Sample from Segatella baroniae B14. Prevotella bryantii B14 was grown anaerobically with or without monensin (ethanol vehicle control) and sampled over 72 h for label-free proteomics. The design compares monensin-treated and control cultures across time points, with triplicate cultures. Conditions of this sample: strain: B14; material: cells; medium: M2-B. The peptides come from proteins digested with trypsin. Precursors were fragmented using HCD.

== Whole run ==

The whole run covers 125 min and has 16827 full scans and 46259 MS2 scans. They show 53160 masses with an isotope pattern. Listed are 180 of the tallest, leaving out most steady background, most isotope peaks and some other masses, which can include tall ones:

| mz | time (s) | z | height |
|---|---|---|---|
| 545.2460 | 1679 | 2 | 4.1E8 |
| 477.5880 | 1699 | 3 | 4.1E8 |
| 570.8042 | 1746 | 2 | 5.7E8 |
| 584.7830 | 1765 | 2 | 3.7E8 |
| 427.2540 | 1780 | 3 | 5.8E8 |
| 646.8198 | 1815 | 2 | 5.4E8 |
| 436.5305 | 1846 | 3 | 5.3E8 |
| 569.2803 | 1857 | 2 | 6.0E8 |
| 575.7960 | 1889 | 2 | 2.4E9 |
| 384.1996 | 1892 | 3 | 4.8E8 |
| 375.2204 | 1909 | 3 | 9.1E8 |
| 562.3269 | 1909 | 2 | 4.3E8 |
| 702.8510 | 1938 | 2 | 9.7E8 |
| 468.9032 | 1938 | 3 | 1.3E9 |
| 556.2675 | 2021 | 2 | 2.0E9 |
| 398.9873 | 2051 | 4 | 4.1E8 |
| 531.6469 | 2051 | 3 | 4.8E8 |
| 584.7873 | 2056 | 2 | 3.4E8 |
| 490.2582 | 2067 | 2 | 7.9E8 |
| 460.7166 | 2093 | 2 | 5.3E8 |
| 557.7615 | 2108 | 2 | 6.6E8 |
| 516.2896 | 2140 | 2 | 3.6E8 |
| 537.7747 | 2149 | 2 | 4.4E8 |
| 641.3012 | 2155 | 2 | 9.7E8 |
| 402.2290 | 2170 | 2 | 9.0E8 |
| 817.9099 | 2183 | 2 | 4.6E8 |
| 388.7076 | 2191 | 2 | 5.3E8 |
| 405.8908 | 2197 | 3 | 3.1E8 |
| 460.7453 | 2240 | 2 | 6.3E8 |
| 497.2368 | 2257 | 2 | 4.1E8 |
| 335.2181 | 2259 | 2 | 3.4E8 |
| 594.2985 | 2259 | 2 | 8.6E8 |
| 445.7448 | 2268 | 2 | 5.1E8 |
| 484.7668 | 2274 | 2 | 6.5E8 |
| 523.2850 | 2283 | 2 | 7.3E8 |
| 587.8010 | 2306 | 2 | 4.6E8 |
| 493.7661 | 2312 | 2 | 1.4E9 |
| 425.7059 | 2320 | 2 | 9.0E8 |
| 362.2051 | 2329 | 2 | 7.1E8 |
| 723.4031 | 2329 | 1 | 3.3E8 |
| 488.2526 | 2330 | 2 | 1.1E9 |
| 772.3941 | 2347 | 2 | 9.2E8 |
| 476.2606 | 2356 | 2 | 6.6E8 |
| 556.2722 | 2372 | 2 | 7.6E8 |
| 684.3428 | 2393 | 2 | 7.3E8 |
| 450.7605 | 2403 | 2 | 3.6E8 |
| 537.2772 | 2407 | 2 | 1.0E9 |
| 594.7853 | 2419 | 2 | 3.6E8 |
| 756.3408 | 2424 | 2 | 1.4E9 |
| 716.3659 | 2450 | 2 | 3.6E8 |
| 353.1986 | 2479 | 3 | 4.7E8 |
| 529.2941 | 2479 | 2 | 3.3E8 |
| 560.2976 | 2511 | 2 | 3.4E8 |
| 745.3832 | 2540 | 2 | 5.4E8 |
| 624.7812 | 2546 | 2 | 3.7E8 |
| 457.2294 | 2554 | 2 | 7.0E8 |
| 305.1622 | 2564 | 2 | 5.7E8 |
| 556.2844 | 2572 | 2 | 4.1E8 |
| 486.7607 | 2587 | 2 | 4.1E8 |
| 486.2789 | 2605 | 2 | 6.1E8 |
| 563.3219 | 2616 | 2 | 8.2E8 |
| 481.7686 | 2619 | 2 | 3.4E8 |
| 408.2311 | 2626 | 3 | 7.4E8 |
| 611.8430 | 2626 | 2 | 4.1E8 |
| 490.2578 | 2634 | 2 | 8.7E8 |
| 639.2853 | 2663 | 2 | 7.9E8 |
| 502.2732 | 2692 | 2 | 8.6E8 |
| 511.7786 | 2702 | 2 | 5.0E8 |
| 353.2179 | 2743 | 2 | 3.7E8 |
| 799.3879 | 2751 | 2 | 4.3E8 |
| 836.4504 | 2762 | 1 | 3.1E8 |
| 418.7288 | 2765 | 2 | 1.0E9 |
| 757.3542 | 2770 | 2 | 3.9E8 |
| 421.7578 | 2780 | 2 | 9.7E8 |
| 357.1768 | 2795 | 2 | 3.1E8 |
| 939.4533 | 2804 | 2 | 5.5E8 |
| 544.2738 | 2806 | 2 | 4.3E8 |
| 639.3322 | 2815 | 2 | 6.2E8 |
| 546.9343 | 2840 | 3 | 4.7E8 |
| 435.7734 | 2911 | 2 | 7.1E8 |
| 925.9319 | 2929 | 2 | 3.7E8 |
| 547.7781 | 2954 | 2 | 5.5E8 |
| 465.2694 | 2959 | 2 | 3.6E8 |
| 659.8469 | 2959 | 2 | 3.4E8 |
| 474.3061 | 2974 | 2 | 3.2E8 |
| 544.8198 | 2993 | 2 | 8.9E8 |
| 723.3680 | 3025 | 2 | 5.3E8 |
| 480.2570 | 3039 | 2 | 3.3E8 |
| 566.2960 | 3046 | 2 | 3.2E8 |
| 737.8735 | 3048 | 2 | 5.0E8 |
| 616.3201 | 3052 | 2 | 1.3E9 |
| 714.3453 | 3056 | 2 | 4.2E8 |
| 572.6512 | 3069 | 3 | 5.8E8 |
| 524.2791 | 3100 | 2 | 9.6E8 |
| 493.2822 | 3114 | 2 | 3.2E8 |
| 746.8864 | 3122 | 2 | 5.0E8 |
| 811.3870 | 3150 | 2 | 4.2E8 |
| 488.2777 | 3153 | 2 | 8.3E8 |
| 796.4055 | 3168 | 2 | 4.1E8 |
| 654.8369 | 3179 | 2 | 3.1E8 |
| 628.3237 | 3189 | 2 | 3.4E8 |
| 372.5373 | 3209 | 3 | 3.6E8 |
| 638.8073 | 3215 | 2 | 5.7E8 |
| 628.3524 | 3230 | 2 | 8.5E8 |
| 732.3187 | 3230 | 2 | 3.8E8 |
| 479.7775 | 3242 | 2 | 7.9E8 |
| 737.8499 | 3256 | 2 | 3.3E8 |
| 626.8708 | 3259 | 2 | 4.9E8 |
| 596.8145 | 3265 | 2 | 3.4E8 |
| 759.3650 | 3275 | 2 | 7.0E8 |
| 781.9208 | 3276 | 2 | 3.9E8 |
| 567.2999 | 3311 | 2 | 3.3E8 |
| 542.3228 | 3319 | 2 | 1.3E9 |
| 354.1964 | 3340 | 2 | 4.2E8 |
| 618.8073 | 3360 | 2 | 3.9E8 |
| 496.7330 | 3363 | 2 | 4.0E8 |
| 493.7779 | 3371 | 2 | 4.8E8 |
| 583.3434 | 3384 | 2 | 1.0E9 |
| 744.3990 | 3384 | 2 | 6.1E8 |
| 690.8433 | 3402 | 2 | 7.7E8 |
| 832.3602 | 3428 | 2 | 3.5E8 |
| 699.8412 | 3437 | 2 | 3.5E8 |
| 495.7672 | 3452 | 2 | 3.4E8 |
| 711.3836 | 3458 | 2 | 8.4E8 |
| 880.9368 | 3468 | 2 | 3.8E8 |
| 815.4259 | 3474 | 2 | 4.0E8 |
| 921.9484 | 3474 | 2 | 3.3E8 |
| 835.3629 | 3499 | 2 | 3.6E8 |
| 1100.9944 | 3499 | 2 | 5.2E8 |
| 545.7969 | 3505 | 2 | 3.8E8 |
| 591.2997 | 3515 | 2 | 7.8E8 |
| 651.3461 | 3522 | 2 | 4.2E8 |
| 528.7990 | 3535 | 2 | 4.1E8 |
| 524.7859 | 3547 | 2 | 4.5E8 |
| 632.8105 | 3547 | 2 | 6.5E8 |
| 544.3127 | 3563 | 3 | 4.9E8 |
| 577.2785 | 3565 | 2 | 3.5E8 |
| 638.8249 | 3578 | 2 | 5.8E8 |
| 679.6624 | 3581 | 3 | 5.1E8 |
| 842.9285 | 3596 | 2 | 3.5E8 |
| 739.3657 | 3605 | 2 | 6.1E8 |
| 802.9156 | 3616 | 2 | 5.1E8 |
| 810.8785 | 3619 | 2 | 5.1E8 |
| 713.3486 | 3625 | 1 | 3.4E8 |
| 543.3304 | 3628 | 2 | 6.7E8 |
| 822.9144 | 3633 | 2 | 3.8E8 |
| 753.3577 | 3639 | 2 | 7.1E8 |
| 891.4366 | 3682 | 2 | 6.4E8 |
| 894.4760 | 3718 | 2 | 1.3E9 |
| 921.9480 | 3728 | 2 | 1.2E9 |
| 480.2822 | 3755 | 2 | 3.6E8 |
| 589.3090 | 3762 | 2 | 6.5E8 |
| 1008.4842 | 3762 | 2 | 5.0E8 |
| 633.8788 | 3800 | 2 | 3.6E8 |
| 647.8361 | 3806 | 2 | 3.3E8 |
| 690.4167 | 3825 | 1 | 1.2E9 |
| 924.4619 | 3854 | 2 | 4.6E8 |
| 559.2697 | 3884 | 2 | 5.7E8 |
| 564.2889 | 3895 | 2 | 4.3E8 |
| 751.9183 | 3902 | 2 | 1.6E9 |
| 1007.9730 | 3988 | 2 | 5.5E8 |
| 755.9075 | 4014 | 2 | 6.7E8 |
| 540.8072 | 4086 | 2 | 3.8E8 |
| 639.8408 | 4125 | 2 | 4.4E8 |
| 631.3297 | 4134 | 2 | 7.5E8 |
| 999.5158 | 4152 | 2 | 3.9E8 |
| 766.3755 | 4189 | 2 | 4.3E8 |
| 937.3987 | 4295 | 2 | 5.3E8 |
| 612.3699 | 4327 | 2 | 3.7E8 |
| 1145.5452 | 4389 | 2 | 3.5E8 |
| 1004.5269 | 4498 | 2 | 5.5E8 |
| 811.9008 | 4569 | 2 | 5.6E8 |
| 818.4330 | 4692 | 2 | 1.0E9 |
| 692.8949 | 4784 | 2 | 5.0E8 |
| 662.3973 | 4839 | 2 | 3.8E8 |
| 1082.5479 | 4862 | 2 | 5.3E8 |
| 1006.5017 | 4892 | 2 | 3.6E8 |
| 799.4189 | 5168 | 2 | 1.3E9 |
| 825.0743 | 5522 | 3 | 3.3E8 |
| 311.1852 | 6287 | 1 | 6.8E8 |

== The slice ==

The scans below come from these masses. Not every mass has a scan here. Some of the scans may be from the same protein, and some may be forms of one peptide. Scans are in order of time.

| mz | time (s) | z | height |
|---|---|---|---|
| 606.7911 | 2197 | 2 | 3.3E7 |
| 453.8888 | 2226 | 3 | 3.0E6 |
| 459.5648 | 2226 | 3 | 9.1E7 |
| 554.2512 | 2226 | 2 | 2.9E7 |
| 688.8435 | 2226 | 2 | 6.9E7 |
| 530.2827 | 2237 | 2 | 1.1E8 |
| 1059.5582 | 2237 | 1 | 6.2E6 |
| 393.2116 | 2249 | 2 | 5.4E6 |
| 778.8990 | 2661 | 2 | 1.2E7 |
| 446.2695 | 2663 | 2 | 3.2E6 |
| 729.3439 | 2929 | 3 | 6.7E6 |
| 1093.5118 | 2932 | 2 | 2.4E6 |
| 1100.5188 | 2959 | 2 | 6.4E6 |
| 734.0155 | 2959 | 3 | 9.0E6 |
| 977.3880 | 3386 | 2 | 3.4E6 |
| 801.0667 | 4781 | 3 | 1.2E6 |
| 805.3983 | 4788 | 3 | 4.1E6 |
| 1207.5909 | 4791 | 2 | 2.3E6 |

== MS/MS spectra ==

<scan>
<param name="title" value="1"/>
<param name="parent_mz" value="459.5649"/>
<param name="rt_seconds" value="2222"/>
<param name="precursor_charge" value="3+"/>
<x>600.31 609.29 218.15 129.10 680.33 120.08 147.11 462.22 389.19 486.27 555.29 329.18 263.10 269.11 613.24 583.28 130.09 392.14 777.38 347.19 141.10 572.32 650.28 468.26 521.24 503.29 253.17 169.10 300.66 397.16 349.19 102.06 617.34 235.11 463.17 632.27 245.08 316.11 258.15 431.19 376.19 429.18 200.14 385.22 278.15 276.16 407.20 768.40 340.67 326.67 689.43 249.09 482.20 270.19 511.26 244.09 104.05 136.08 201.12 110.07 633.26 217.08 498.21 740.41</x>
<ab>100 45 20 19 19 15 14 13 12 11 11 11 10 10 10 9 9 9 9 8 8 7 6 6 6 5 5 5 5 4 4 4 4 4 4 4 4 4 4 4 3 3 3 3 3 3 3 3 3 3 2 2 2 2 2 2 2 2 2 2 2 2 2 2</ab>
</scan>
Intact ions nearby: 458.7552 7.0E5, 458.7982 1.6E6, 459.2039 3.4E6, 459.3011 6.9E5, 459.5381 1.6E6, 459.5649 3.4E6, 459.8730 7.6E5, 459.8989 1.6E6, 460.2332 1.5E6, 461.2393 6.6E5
Explained peaks: 147.11 y1, 218.15 y2, 347.19 y3, 462.22 y4, 609.29 y5, 680.33 y6, 340.67 y6^2, 777.38 y7, 389.19 y7^2, 270.19 b2, 385.22 b3, 486.27 b4, 600.31 b5, 300.66 b5^2, 349.19 b6^2, 768.40 b7, 129.10 y1-18, 130.09 y1-17, 200.14 y2-18, 201.12 y2-17, 329.18 y3-18, 253.17 b2-17, 468.26 b4-18, 583.28 b5-17, 376.19 b7-17^2, 572.32 a5, 740.41 a7, 141.10 internal PA-28, 169.10 internal PA, 235.11 internal FD-28, 245.08 internal DE, 263.10 internal FD, 316.11 internal DEA, 392.14 internal FDE, 431.19 internal PAFD, 102.06 Imm-E, 120.08 Imm-F
Putative peptide: LRDTNPAFDEAK [0.99]
From: Glutaredoxin-related protein (PBR_0211, D8DV48, Segatella baroniae)
Apparently also in the isolation window: MHQTDIENMEK, 3+, precursor 459.20. Ions: 269.11 b2, 276.16 y2, 397.16 b3, 407.20 y3, 498.21 b4, 521.24 y4, 613.24 b5, 650.28 y5

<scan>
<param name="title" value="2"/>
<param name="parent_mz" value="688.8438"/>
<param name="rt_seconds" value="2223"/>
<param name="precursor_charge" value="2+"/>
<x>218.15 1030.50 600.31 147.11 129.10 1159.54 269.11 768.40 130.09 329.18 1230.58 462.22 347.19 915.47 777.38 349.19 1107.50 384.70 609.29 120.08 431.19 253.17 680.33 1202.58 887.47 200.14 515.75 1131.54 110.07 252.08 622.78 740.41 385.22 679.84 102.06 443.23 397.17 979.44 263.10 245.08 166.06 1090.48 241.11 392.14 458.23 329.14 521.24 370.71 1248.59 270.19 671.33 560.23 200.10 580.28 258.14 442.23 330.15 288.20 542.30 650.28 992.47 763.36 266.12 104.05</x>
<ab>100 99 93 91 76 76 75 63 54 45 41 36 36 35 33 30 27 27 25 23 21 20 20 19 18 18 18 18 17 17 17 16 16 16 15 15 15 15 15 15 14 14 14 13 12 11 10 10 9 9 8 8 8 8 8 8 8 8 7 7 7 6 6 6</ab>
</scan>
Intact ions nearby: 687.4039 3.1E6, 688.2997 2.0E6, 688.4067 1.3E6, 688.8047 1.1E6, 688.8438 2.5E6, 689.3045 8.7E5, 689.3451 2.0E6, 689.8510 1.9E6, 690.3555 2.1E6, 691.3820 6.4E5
The same neutral mass as scan 1, in a different charge state and at about the same time. Recurring here: that scan's b6^2, b7, y1, y2, y3, y4, y5 and y7.
Explained peaks: 147.11 y1, 218.15 y2, 347.19 y3, 462.22 y4, 609.29 y5, 777.38 y7, 992.47 y9, 1107.50 y10, 270.19 b2, 385.22 b3, 600.31 b5, 349.19 b6^2, 768.40 b7, 384.70 b7^2, 915.47 b8, 458.23 b8^2, 1030.50 b9, 515.75 b9^2, 1159.54 b10, 580.28 b10^2, 1230.58 b11, 129.10 y1-18, 130.09 y1-17, 200.14 y2-18, 329.18 y3-18, 1090.48 y10-17, 253.17 b2-17, 740.41 a7, 887.47 a8, 1131.54 a10, 1202.58 a11, 679.84 precursor-18^2, 245.08 internal DE, 263.10 internal FD, 392.14 internal FDE, 431.19 internal PAFD, 560.23 internal PAFDE, 102.06 Imm-E, 120.08 Imm-F
Putative peptide: LRDTNPAFDEAK [0.99]
From: Glutaredoxin-related protein (PBR_0211, D8DV48, Segatella baroniae)
Apparently also in the isolation window: MHQTDIENMEK, 2+, precursor 688.30. Ions: 269.11 b2, 397.17 b3, 521.24 y4, 650.28 y5, 763.36 y6, 979.44 y8

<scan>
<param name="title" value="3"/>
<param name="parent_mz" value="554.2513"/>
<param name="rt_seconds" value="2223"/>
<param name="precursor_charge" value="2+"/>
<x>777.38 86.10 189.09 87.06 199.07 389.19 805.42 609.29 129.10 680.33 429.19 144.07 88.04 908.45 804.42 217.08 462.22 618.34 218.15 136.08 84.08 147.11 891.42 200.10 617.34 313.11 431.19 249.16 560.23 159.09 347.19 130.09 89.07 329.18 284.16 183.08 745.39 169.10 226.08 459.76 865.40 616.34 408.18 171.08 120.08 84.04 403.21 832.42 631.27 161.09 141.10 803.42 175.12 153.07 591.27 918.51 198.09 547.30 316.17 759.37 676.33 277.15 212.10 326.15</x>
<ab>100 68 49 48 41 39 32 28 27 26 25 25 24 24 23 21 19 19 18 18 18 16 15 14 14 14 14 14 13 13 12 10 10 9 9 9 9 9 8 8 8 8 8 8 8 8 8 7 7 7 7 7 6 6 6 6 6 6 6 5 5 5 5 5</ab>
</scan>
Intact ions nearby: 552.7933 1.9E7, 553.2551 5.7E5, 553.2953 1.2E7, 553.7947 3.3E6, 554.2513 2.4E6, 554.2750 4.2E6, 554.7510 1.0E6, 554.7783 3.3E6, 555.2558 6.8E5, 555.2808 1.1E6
Relative to scan 1, this peptide measures about 269.18 Da lighter. Recurring here: that scan's y1, y2, y3, y4, y5, y6, y7 and y7^2. Moved by the same mass: that scan's b4 to 217.08 (b2 here).
Explained peaks: 147.11 y1, 218.15 y2, 347.19 y3, 462.22 y4, 609.29 y5, 680.33 y6, 777.38 y7, 389.19 y7^2, 891.42 y8, 217.08 b2, 129.10 y1-18, 130.09 y1-17, 329.18 y3-18, 591.27 y5-18, 759.37 y7-18, 199.07 b2-18, 313.11 b3-18, 88.04 a1, 189.09 a2, 141.10 internal PA-28, 169.10 internal PA, 212.10 internal NP, 316.17 internal PAF, 431.19 internal PAFD, 560.23 internal PAFDE, 631.27 internal PAFDEA, 84.04 Imm-E-18, 84.08 Imm-K-17, 87.06 Imm-N, 120.08 Imm-F
Putative peptide: DTNPAFDEAK [0.99]
From: Glutaredoxin-related protein (PBR_0211, D8DV48, Segatella baroniae)

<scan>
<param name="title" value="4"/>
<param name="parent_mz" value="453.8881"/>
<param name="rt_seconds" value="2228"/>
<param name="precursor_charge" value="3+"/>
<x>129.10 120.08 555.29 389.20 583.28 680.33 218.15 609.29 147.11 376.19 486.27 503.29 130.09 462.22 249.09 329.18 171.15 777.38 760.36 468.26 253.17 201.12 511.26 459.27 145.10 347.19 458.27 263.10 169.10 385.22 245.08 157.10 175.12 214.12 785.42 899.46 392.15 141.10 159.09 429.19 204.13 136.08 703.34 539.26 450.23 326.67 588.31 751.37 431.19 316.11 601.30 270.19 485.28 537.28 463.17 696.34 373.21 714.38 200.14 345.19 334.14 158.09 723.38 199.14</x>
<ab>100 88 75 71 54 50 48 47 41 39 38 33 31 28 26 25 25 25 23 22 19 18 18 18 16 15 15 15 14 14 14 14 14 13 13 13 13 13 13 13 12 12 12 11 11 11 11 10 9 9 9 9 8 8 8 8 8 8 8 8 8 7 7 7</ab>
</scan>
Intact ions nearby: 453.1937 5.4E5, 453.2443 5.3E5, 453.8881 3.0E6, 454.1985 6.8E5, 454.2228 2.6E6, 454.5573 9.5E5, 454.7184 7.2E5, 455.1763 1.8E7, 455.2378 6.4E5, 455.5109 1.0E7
Compared with scan 1, this peptide measures about 17.03 Da lighter. Recurring here: that scan's b4, y1, y2, y3, y4, y5, y7 and y7^2. Shifted by that mass: that scan's b5 to 583.28, b7 to 751.37.
Explained peaks: 147.11 y1, 218.15 y2, 347.19 y3, 462.22 y4, 609.29 y5, 777.38 y7, 389.20 y7^2, 270.19 b2, 385.22 b3, 486.27 b4, 583.28 b5, 751.37 b7, 376.19 b7^2, 129.10 y1-18, 130.09 y1-17, 200.14 y2-18, 201.12 y2-17, 329.18 y3-18, 429.19 y8-17^2, 253.17 b2-17, 468.26 b4-18, 458.27 a4, 555.29 a5, 723.38 a7, 680.33 precursor^2, 141.10 internal PA-28, 169.10 internal PA, 245.08 internal DE, 263.10 internal FD, 316.11 internal DEA, 334.14 internal AFD, 392.15 internal FDE, 431.19 internal PAFD, 120.08 Imm-F
Putative peptide: LRDTN(-nh3)PAFDEAK [0.90]
From: Glutaredoxin-related protein (PBR_0211, D8DV48, Segatella baroniae)

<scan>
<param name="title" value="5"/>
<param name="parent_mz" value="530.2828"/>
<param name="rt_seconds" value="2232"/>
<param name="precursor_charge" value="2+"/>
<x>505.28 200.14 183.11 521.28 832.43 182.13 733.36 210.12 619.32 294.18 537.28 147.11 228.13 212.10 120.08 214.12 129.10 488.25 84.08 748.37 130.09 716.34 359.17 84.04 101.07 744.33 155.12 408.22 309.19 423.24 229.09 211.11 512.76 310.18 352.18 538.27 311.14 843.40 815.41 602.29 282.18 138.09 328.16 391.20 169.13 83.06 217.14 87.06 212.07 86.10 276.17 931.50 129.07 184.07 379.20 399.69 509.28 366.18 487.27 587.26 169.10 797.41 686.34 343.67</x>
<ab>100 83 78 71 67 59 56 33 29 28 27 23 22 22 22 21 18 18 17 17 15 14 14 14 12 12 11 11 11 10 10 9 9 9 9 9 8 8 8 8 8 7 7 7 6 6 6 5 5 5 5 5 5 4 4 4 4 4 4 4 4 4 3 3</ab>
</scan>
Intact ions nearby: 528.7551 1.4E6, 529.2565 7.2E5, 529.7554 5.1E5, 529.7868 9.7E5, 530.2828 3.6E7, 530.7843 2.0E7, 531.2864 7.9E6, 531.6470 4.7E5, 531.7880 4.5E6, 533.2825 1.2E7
Explained peaks: 147.11 y1, 294.18 y2, 408.22 y3, 505.28 y4, 619.32 y5, 733.36 y6, 832.43 y7, 931.50 y8, 228.13 b2, 129.10 y1-18, 130.09 y1-17, 276.17 y2-18, 391.20 y3-17, 487.27 y4-18, 488.25 y4-17, 602.29 y5-17, 716.34 y6-17, 815.41 y7-17, 210.12 b2-18, 211.11 b2-17, 309.19 b3-18, 310.18 b3-17, 423.24 b4-18, 537.28 b5-18, 748.37 b7-18, 101.07 a1, 200.14 a2, 521.28 precursor-18^2, 212.10 internal NP, 214.12 internal VN, 229.09 internal NN, 328.16 internal VNN, 359.17 internal PNF, 84.04 Imm-Q-17, 84.08 Imm-K-17, 87.06 Imm-N, 120.08 Imm-F
Putative peptide: QVVNNPNFK [0.99]
From: Glutaredoxin-related protein (PBR_0211, D8DV48, Segatella baroniae)

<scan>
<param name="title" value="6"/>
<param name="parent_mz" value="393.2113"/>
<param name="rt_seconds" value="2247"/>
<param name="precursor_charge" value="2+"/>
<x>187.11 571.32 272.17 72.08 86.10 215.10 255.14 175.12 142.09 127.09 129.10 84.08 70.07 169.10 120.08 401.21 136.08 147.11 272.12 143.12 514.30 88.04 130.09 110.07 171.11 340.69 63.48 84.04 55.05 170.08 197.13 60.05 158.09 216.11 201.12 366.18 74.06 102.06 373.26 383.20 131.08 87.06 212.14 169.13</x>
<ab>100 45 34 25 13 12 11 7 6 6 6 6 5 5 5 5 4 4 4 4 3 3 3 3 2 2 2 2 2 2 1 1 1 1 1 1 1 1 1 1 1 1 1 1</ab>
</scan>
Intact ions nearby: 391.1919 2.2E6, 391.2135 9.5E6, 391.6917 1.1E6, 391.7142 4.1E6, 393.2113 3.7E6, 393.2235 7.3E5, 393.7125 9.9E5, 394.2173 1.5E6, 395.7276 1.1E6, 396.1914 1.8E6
Explained peaks: 175.12 y1, 272.17 y2, 401.21 y3, 514.30 y4, 571.32 y5, 215.10 b2, 272.12 b3, 158.09 y1-17, 255.14 y2-17, 383.20 y3-18, 88.04 a1, 187.11 a2, 143.12 internal GL-28, 171.11 internal GL, 70.07 Imm-P, 72.08 Imm-V, 84.04 Imm-E-18, 86.10 Imm-L/I, 102.06 Imm-E
Putative peptide: DVGLEPR [0.98]
From: Glutaredoxin-related protein (PBR_0211, D8DV48, Segatella baroniae)

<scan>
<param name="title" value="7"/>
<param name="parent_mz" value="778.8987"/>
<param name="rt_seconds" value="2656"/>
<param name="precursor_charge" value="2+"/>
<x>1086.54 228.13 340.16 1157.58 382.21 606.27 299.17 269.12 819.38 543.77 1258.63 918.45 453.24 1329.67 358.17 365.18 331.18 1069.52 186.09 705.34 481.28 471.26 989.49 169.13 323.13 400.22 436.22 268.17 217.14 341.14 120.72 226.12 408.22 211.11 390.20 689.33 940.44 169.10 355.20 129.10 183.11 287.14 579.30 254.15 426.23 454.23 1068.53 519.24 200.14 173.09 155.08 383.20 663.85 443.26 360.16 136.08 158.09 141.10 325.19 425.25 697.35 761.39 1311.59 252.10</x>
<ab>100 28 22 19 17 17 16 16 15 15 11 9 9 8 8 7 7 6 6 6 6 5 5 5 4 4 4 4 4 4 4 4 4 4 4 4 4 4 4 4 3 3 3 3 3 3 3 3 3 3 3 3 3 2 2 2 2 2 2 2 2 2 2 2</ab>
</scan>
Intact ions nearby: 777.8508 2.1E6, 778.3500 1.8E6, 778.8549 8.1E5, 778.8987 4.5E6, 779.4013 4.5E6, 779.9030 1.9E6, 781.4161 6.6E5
Explained peaks: 390.20 y3, 519.24 y4, 606.27 y5, 705.34 y6, 819.38 y7, 918.45 y8, 989.49 y9, 1086.54 y10, 543.77 y10^2, 1157.58 y11, 579.30 y11^2, 1258.63 y12, 1329.67 y13, 228.13 b2, 299.17 b3, 400.22 b4, 471.26 b5, 129.10 y1-18, 1068.53 y10-18, 1069.52 y10-17, 211.11 b2-17, 382.21 b4-18, 453.24 b5-18, 454.23 b5-17, 200.14 a2, 443.26 a5, 141.10 internal AP-28, 155.08 internal AT-18, 158.09 internal NA-28, 169.10 internal AP, 173.09 internal AT, 186.09 internal NA, 268.17 internal PAV, 269.12 internal NAT-18, 287.14 internal NAT, 358.17 internal NATA, 481.28 internal PAVNV
Putative peptide: INATAPAVNVSENEK [0.75]

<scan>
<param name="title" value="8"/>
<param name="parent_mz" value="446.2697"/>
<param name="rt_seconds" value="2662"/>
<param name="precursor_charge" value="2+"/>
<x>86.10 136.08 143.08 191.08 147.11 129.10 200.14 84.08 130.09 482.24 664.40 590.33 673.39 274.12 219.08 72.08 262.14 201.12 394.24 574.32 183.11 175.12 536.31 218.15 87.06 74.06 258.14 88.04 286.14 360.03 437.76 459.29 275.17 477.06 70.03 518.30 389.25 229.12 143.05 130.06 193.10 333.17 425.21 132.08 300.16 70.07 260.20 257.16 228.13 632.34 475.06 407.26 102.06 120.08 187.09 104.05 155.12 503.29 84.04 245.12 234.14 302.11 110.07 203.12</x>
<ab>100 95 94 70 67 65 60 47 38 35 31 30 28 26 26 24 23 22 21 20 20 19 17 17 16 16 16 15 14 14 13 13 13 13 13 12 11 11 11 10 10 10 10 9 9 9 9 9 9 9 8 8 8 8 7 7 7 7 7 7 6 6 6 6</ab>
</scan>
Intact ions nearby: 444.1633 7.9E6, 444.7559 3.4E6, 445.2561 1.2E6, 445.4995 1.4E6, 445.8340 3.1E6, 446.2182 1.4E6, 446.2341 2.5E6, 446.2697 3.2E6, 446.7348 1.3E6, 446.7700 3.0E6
Explained peaks: 147.11 y1, 260.20 y2, 407.26 y3, 536.31 y4, 664.40 y5, 389.25 y6^2, 228.13 b2, 632.34 b5, 129.10 y1-18, 130.09 y1-17, 518.30 y4-18, 87.06 a1, 200.14 a2, 437.76 precursor-17^2, 84.04 Imm-E-18, 84.08 Imm-K-17, 86.10 Imm-L/I, 102.06 Imm-E, 120.08 Imm-F
Putative peptide: NLKEFIK [0.99]
From: Glutaredoxin-related protein (PBR_0211, D8DV48, Segatella baroniae)

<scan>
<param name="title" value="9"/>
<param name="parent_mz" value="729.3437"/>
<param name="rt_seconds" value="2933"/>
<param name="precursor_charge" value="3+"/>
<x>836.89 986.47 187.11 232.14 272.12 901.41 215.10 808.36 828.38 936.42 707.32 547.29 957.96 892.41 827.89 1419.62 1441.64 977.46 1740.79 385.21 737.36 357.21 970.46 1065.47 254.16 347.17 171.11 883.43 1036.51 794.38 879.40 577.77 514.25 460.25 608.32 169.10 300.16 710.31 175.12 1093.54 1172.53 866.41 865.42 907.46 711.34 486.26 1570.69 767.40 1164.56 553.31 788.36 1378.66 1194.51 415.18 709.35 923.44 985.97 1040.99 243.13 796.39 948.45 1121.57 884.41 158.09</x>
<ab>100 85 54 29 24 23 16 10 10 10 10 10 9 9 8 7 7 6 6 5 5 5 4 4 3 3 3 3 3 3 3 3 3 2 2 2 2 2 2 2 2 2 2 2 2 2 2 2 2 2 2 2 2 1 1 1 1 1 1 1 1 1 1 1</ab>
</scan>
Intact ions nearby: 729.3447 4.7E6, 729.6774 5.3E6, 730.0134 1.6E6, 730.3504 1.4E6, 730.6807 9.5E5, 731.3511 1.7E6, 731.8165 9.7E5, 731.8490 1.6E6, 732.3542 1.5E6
Compared with scan 6, this peptide measures about 1400.60 Da heavier. Shared peaks include that scan's b2, b3 and y1.
Explained peaks: 175.12 y1, 232.14 y2, 347.17 y3, 460.25 y4, 547.29 y5, 707.32 y6, 808.36 y7, 879.40 y8, 936.42 y9, 1065.47 y10, 1194.51 y11, 1419.62 y13, 710.31 y13^2, 788.36 y14^2, 836.89 y15^2, 901.41 y16^2, 957.96 y17^2, 986.47 y18^2, 215.10 b2, 272.12 b3, 385.21 b4, 514.25 b5, 767.40 b7, 1121.57 b10, 1378.66 b13, 158.09 y1-17, 827.89 y15-18^2, 828.38 y15-17^2, 892.41 y16-18^2, 977.46 y18-18^2, 187.11 a2, 357.21 a4, 486.26 a5, 171.11 internal GL, 243.13 internal LE, 254.16 internal PR, 300.16 internal GLE, 608.32 internal PRPQE, 737.36 internal PRPQEE
Putative peptide: DVGLEPRPQEEGATC(cam)SIDGR [0.99]
From: Glutaredoxin-related protein (PBR_0211, D8DV48, Segatella baroniae)

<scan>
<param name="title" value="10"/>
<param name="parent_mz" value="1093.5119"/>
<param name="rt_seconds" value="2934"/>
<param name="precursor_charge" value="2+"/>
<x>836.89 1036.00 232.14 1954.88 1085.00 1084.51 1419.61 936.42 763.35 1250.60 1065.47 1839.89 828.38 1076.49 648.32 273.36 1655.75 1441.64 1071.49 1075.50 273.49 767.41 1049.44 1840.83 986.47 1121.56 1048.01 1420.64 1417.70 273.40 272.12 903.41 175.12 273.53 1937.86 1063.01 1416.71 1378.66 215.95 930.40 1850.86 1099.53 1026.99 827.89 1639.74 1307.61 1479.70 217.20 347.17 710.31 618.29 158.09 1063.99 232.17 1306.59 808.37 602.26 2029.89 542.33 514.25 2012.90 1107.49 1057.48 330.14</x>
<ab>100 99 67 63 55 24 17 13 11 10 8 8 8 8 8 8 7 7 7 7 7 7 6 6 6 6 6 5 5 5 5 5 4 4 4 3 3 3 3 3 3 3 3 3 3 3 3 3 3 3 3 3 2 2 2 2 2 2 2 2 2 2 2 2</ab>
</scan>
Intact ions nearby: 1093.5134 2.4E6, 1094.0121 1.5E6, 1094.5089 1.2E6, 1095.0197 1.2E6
The same neutral mass as scan 9, in a different charge state and at about the same time. Recurring here: scan 9's y3, y7, y9, y10, y13, y13^2, y15^2 and y18^2.
Explained peaks: 175.12 y1, 232.14 y2, 347.17 y3, 808.37 y7, 936.42 y9, 1065.47 y10, 1419.61 y13, 710.31 y13^2, 836.89 y15^2, 986.47 y18^2, 1036.00 y19^2, 272.12 b3, 514.25 b5, 767.41 b7, 1121.56 b10, 1250.60 b11, 1378.66 b13, 1479.70 b14, 1639.74 b15, 1954.88 b18, 158.09 y1-17, 330.14 y3-17, 1655.75 y15-17, 827.89 y15-18^2, 828.38 y15-17^2, 1026.99 y19-18^2, 1937.86 b18-17, 1084.51 precursor-18^2, 1085.00 precursor-17^2
Putative peptide: DVGLEPRPQEEGATC(cam)SIDGR [0.99]
From: Glutaredoxin-related protein (PBR_0211, D8DV48, Segatella baroniae)

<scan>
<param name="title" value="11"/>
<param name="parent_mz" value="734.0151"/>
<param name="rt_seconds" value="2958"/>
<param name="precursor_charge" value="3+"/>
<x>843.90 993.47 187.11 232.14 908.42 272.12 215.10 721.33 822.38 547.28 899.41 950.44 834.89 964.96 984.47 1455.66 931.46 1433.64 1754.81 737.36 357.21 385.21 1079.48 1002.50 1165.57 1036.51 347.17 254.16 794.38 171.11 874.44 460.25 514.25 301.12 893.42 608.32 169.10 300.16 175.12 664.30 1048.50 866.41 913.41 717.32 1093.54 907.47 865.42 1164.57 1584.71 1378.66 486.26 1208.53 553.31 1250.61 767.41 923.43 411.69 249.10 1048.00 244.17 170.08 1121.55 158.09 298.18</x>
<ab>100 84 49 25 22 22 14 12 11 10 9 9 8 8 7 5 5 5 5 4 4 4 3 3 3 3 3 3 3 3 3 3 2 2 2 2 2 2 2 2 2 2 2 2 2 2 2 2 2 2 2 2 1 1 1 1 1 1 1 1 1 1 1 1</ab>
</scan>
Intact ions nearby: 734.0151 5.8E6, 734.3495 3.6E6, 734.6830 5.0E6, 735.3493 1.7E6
Against scan 9, the neutral mass is about 14.01 Da heavier. Recurring here: scan 9's b7, b10, b13, y1, y2, y3, y4 and y5. Moved by the same mass: that scan's y6 to 721.33, y7 to 822.38, y8 to 893.42, y9 to 950.44, y10 to 1079.48.
Explained peaks: 175.12 y1, 232.14 y2, 347.17 y3, 460.25 y4, 547.28 y5, 721.33 y6, 822.38 y7, 411.69 y7^2, 893.42 y8, 950.44 y9, 1079.48 y10, 1208.53 y11, 1433.64 y13, 717.32 y13^2, 843.90 y15^2, 908.42 y16^2, 964.96 y17^2, 993.47 y18^2, 215.10 b2, 272.12 b3, 385.21 b4, 514.25 b5, 767.41 b7, 1121.55 b10, 1250.61 b11, 1378.66 b13, 158.09 y1-17, 834.89 y15-18^2, 899.41 y16-18^2, 984.47 y18-18^2, 187.11 a2, 357.21 a4, 486.26 a5, 171.11 internal GL, 254.16 internal PR, 300.16 internal GLE, 608.32 internal PRPQE, 737.36 internal PRPQEE
Putative peptide: DVGLEPRPQEEGATC(pam)SIDGR [0.90]
From: Glutaredoxin-related protein (PBR_0211, D8DV48, Segatella baroniae)

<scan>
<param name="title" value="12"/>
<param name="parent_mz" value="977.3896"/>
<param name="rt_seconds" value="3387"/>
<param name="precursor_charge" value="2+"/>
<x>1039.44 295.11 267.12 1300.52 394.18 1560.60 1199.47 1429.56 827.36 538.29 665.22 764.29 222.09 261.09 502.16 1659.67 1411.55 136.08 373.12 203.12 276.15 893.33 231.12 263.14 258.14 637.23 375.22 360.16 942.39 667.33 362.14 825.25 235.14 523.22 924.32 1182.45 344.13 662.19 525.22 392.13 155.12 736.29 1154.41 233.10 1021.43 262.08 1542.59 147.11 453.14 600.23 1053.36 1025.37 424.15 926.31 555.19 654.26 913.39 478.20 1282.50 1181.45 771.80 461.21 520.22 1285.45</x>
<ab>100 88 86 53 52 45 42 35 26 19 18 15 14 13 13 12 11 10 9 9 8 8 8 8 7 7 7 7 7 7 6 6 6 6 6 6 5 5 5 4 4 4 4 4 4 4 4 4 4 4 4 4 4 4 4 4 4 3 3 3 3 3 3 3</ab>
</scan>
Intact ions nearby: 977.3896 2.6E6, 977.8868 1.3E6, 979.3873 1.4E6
Explained peaks: 147.11 y1, 276.15 y2, 375.22 y3, 538.29 y4, 667.33 y5, 827.36 y6, 942.39 y7, 1039.44 y8, 520.22 y8^2, 1199.47 y9, 600.23 y9^2, 1300.52 y10, 1429.56 y11, 1560.60 y12, 1659.67 y13, 295.11 b2, 394.18 b3, 525.22 b4, 654.26 b5, 258.14 y2-18, 1021.43 y8-18, 1181.45 y9-18, 1182.45 y9-17, 1282.50 y10-18, 1411.55 y11-18, 1542.59 y12-18, 771.80 y12-18^2, 267.12 a2, 203.12 internal VM-28, 231.12 internal VM, 233.10 internal ME-28, 235.14 internal YV-28, 261.09 internal ME, 262.08 internal TC(cam), 263.14 internal YV, 344.13 internal MET-18, 360.16 internal VME, 362.14 internal MET, 373.12 internal C(cam)PD, 453.14 internal C(cam)EY, 461.21 internal VMET, 502.16 internal PDC(cam)E, 523.22 internal YVME, 665.22 internal PDC(cam)EY, 764.29 internal PDC(cam)EYV, 136.08 Imm-Y
Putative peptide: MYVMETC(cam)PDC(cam)EYVEK [0.99]
From: Glutaredoxin-related protein (PBR_0211, D8DV48, Segatella baroniae)

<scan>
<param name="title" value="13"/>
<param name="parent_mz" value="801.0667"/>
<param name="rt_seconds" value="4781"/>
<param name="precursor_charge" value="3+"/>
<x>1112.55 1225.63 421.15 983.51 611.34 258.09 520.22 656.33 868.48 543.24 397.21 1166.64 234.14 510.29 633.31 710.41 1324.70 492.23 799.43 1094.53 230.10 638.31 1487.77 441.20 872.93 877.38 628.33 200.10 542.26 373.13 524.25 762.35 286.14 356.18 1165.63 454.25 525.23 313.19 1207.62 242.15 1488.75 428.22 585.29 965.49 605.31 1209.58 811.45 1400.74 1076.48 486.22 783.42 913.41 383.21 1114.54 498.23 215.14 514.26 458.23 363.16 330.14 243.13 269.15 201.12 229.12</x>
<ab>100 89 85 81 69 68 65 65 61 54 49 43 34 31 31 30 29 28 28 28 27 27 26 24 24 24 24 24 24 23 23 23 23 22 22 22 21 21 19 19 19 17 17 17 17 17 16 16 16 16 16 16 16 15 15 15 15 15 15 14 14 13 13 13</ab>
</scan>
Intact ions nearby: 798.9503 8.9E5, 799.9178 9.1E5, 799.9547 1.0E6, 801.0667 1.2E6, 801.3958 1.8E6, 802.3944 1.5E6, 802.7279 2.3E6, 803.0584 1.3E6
Explained peaks: 234.14 y2, 397.21 y3, 510.29 y4, 611.34 y5, 710.41 y6, 811.45 y7, 868.48 y8, 983.51 y9, 1112.55 y10, 1225.63 y11, 1324.70 y12, 1487.77 y13, 872.93 y15^2, 373.13 b4, 486.22 b5, 543.24 b6, 656.33 b7, 913.41 b9, 1076.48 b10, 965.49 y9-18, 1094.53 y10-18, 1207.62 y11-18, 525.23 b6-18, 638.31 b7-18, 458.23 a5, 628.33 a7, 201.12 internal TV, 215.14 internal TL, 229.12 internal DL, 230.10 internal PC(cam)-28, 243.13 internal LE, 258.09 internal PC(cam), 286.14 internal DLG, 421.15 internal PC(cam)Y, 520.22 internal PC(cam)YV, 633.31 internal PC(cam)YVL, 762.35 internal PC(cam)YVLE
Putative peptide: AADDLGIPC(cam)YVLEDGTVTLYSK selected as M+1 [0.90]
From: Glutaredoxin-related protein (PBR_0211, D8DV48, Segatella baroniae)

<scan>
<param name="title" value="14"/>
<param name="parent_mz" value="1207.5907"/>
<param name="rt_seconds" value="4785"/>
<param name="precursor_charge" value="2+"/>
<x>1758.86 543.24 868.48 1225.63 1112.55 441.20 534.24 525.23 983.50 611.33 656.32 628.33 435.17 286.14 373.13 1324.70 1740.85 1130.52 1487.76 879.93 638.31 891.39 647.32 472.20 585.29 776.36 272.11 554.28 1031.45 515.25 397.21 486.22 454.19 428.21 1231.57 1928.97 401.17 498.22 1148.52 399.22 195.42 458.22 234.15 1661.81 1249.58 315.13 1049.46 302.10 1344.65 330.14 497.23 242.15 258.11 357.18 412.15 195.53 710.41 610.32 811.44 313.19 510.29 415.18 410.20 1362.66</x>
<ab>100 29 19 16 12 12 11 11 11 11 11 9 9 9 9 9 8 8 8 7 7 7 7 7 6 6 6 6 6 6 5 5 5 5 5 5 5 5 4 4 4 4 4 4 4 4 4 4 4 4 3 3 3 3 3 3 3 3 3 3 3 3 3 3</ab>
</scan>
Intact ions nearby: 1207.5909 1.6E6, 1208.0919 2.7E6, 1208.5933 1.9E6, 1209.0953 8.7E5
Explained peaks: 234.15 y2, 397.21 y3, 510.29 y4, 710.41 y6, 868.48 y8, 983.50 y9, 1112.55 y10, 1225.63 y11, 1324.70 y12, 1487.76 y13, 1661.81 y14, 1758.86 y15, 879.93 y15^2, 1928.97 y17, 258.11 b3, 373.13 b4, 486.22 b5, 543.24 b6, 656.32 b7, 1740.85 y15-18, 525.23 b6-18, 638.31 b7-18, 458.22 a5, 515.25 a6, 628.33 a7, 272.11 internal PC(pam), 286.14 internal DLG, 302.10 internal ADD, 399.22 internal DLGI, 401.17 internal DDLG, 415.18 internal ADDL, 435.17 internal PC(pam)Y, 534.24 internal PC(pam)YV, 647.32 internal PC(pam)YVL, 776.36 internal PC(pam)YVLE
Putative peptide: AADDLGIPC(pam)YVLEDGTVTLYSK [0.90]
From: Glutaredoxin-related protein (PBR_0211, D8DV48, Segatella baroniae)

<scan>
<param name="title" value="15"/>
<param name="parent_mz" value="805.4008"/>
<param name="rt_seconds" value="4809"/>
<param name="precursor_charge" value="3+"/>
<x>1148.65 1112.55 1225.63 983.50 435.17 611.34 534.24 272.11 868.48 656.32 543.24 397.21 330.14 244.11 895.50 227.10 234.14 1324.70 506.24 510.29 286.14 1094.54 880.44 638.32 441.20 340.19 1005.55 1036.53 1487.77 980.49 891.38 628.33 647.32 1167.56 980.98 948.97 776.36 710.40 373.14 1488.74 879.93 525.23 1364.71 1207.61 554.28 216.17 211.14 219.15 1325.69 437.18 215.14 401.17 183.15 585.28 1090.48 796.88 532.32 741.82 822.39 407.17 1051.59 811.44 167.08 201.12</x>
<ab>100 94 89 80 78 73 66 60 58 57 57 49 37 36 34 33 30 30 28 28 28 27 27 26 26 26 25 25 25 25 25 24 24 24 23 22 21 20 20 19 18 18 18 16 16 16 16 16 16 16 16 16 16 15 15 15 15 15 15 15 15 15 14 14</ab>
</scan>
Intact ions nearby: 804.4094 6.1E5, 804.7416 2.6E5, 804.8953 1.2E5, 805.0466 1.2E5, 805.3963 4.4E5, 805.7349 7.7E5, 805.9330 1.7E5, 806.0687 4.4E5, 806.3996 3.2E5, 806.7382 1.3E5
Same neutral mass as scan 14, in a different charge state and at about the same time. Shared peaks include that scan's y6, y8, y9, y10, y11, y12, y13 and y15^2.
Explained peaks: 234.14 y2, 397.21 y3, 510.29 y4, 611.34 y5, 710.40 y6, 868.48 y8, 983.50 y9, 1112.55 y10, 1225.63 y11, 1324.70 y12, 1487.77 y13, 879.93 y15^2, 373.14 b4, 543.24 b6, 656.32 b7, 1090.48 b10, 1094.54 y10-18, 1207.61 y11-18, 822.39 y14-18^2, 525.23 b6-18, 638.32 b7-18, 628.33 a7, 183.15 internal IP-28, 201.12 internal TV, 211.14 internal IP, 215.14 internal TL, 244.11 internal PC(pam)-28, 272.11 internal PC(pam), 286.14 internal DLG, 401.17 internal DDLG, 435.17 internal PC(pam)Y, 534.24 internal PC(pam)YV, 647.32 internal PC(pam)YVL
Putative peptide: AADDLGIPC(pam)YVLEDGTVTLYSK [0.75]
From: Glutaredoxin-related protein (PBR_0211, D8DV48, Segatella baroniae), if the peptide is right

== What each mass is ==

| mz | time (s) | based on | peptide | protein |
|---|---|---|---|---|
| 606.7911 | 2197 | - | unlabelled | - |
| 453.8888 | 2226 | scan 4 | LRDTN(-nh3)PAFDEAK | Glutaredoxin-related protein (D8DV48) |
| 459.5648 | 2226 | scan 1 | LRDTNPAFDEAK | Glutaredoxin-related protein (D8DV48) |
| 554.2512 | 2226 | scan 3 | DTNPAFDEAK | Glutaredoxin-related protein (D8DV48) |
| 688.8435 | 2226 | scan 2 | LRDTNPAFDEAK | Glutaredoxin-related protein (D8DV48) |
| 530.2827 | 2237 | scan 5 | QVVNNPNFK | Glutaredoxin-related protein (D8DV48) |
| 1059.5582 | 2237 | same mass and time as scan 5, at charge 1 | QVVNNPNFK | Glutaredoxin-related protein (D8DV48) |
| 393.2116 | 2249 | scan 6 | DVGLEPR | Glutaredoxin-related protein (D8DV48) |
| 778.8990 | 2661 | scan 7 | INATAPAVNVSENEK (uncertain) | - |
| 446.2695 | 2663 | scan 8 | NLKEFIK | Glutaredoxin-related protein (D8DV48) |
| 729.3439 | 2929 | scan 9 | DVGLEPRPQEEGATC(cam)SIDGR | Glutaredoxin-related protein (D8DV48) |
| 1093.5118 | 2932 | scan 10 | DVGLEPRPQEEGATC(cam)SIDGR | Glutaredoxin-related protein (D8DV48) |
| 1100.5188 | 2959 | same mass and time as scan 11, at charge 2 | DVGLEPRPQEEGATC(pam)SIDGR | Glutaredoxin-related protein (D8DV48) |
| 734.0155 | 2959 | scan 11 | DVGLEPRPQEEGATC(pam)SIDGR | Glutaredoxin-related protein (D8DV48) |
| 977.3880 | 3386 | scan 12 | MYVMETC(cam)PDC(cam)EYVEK | Glutaredoxin-related protein (D8DV48) |
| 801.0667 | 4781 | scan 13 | AADDLGIPC(cam)YVLEDGTVTLYSK selected as M+1 | Glutaredoxin-related protein (D8DV48) |
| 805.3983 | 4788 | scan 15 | AADDLGIPC(pam)YVLEDGTVTLYSK (uncertain) | Glutaredoxin-related protein (D8DV48), if the peptide is right |
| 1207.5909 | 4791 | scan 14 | AADDLGIPC(pam)YVLEDGTVTLYSK | Glutaredoxin-related protein (D8DV48) |

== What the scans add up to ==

- Scans 1, 2, 3, 4, 5, 6, 8, 9, 10, 11, 12, 13 and 14: 8 peptides of Glutaredoxin-related protein (PBR_0211, D8DV48, Segatella baroniae). These scans cover residues 1-24 and 34-94 of its 96 residues. Scan 15 may belong here too.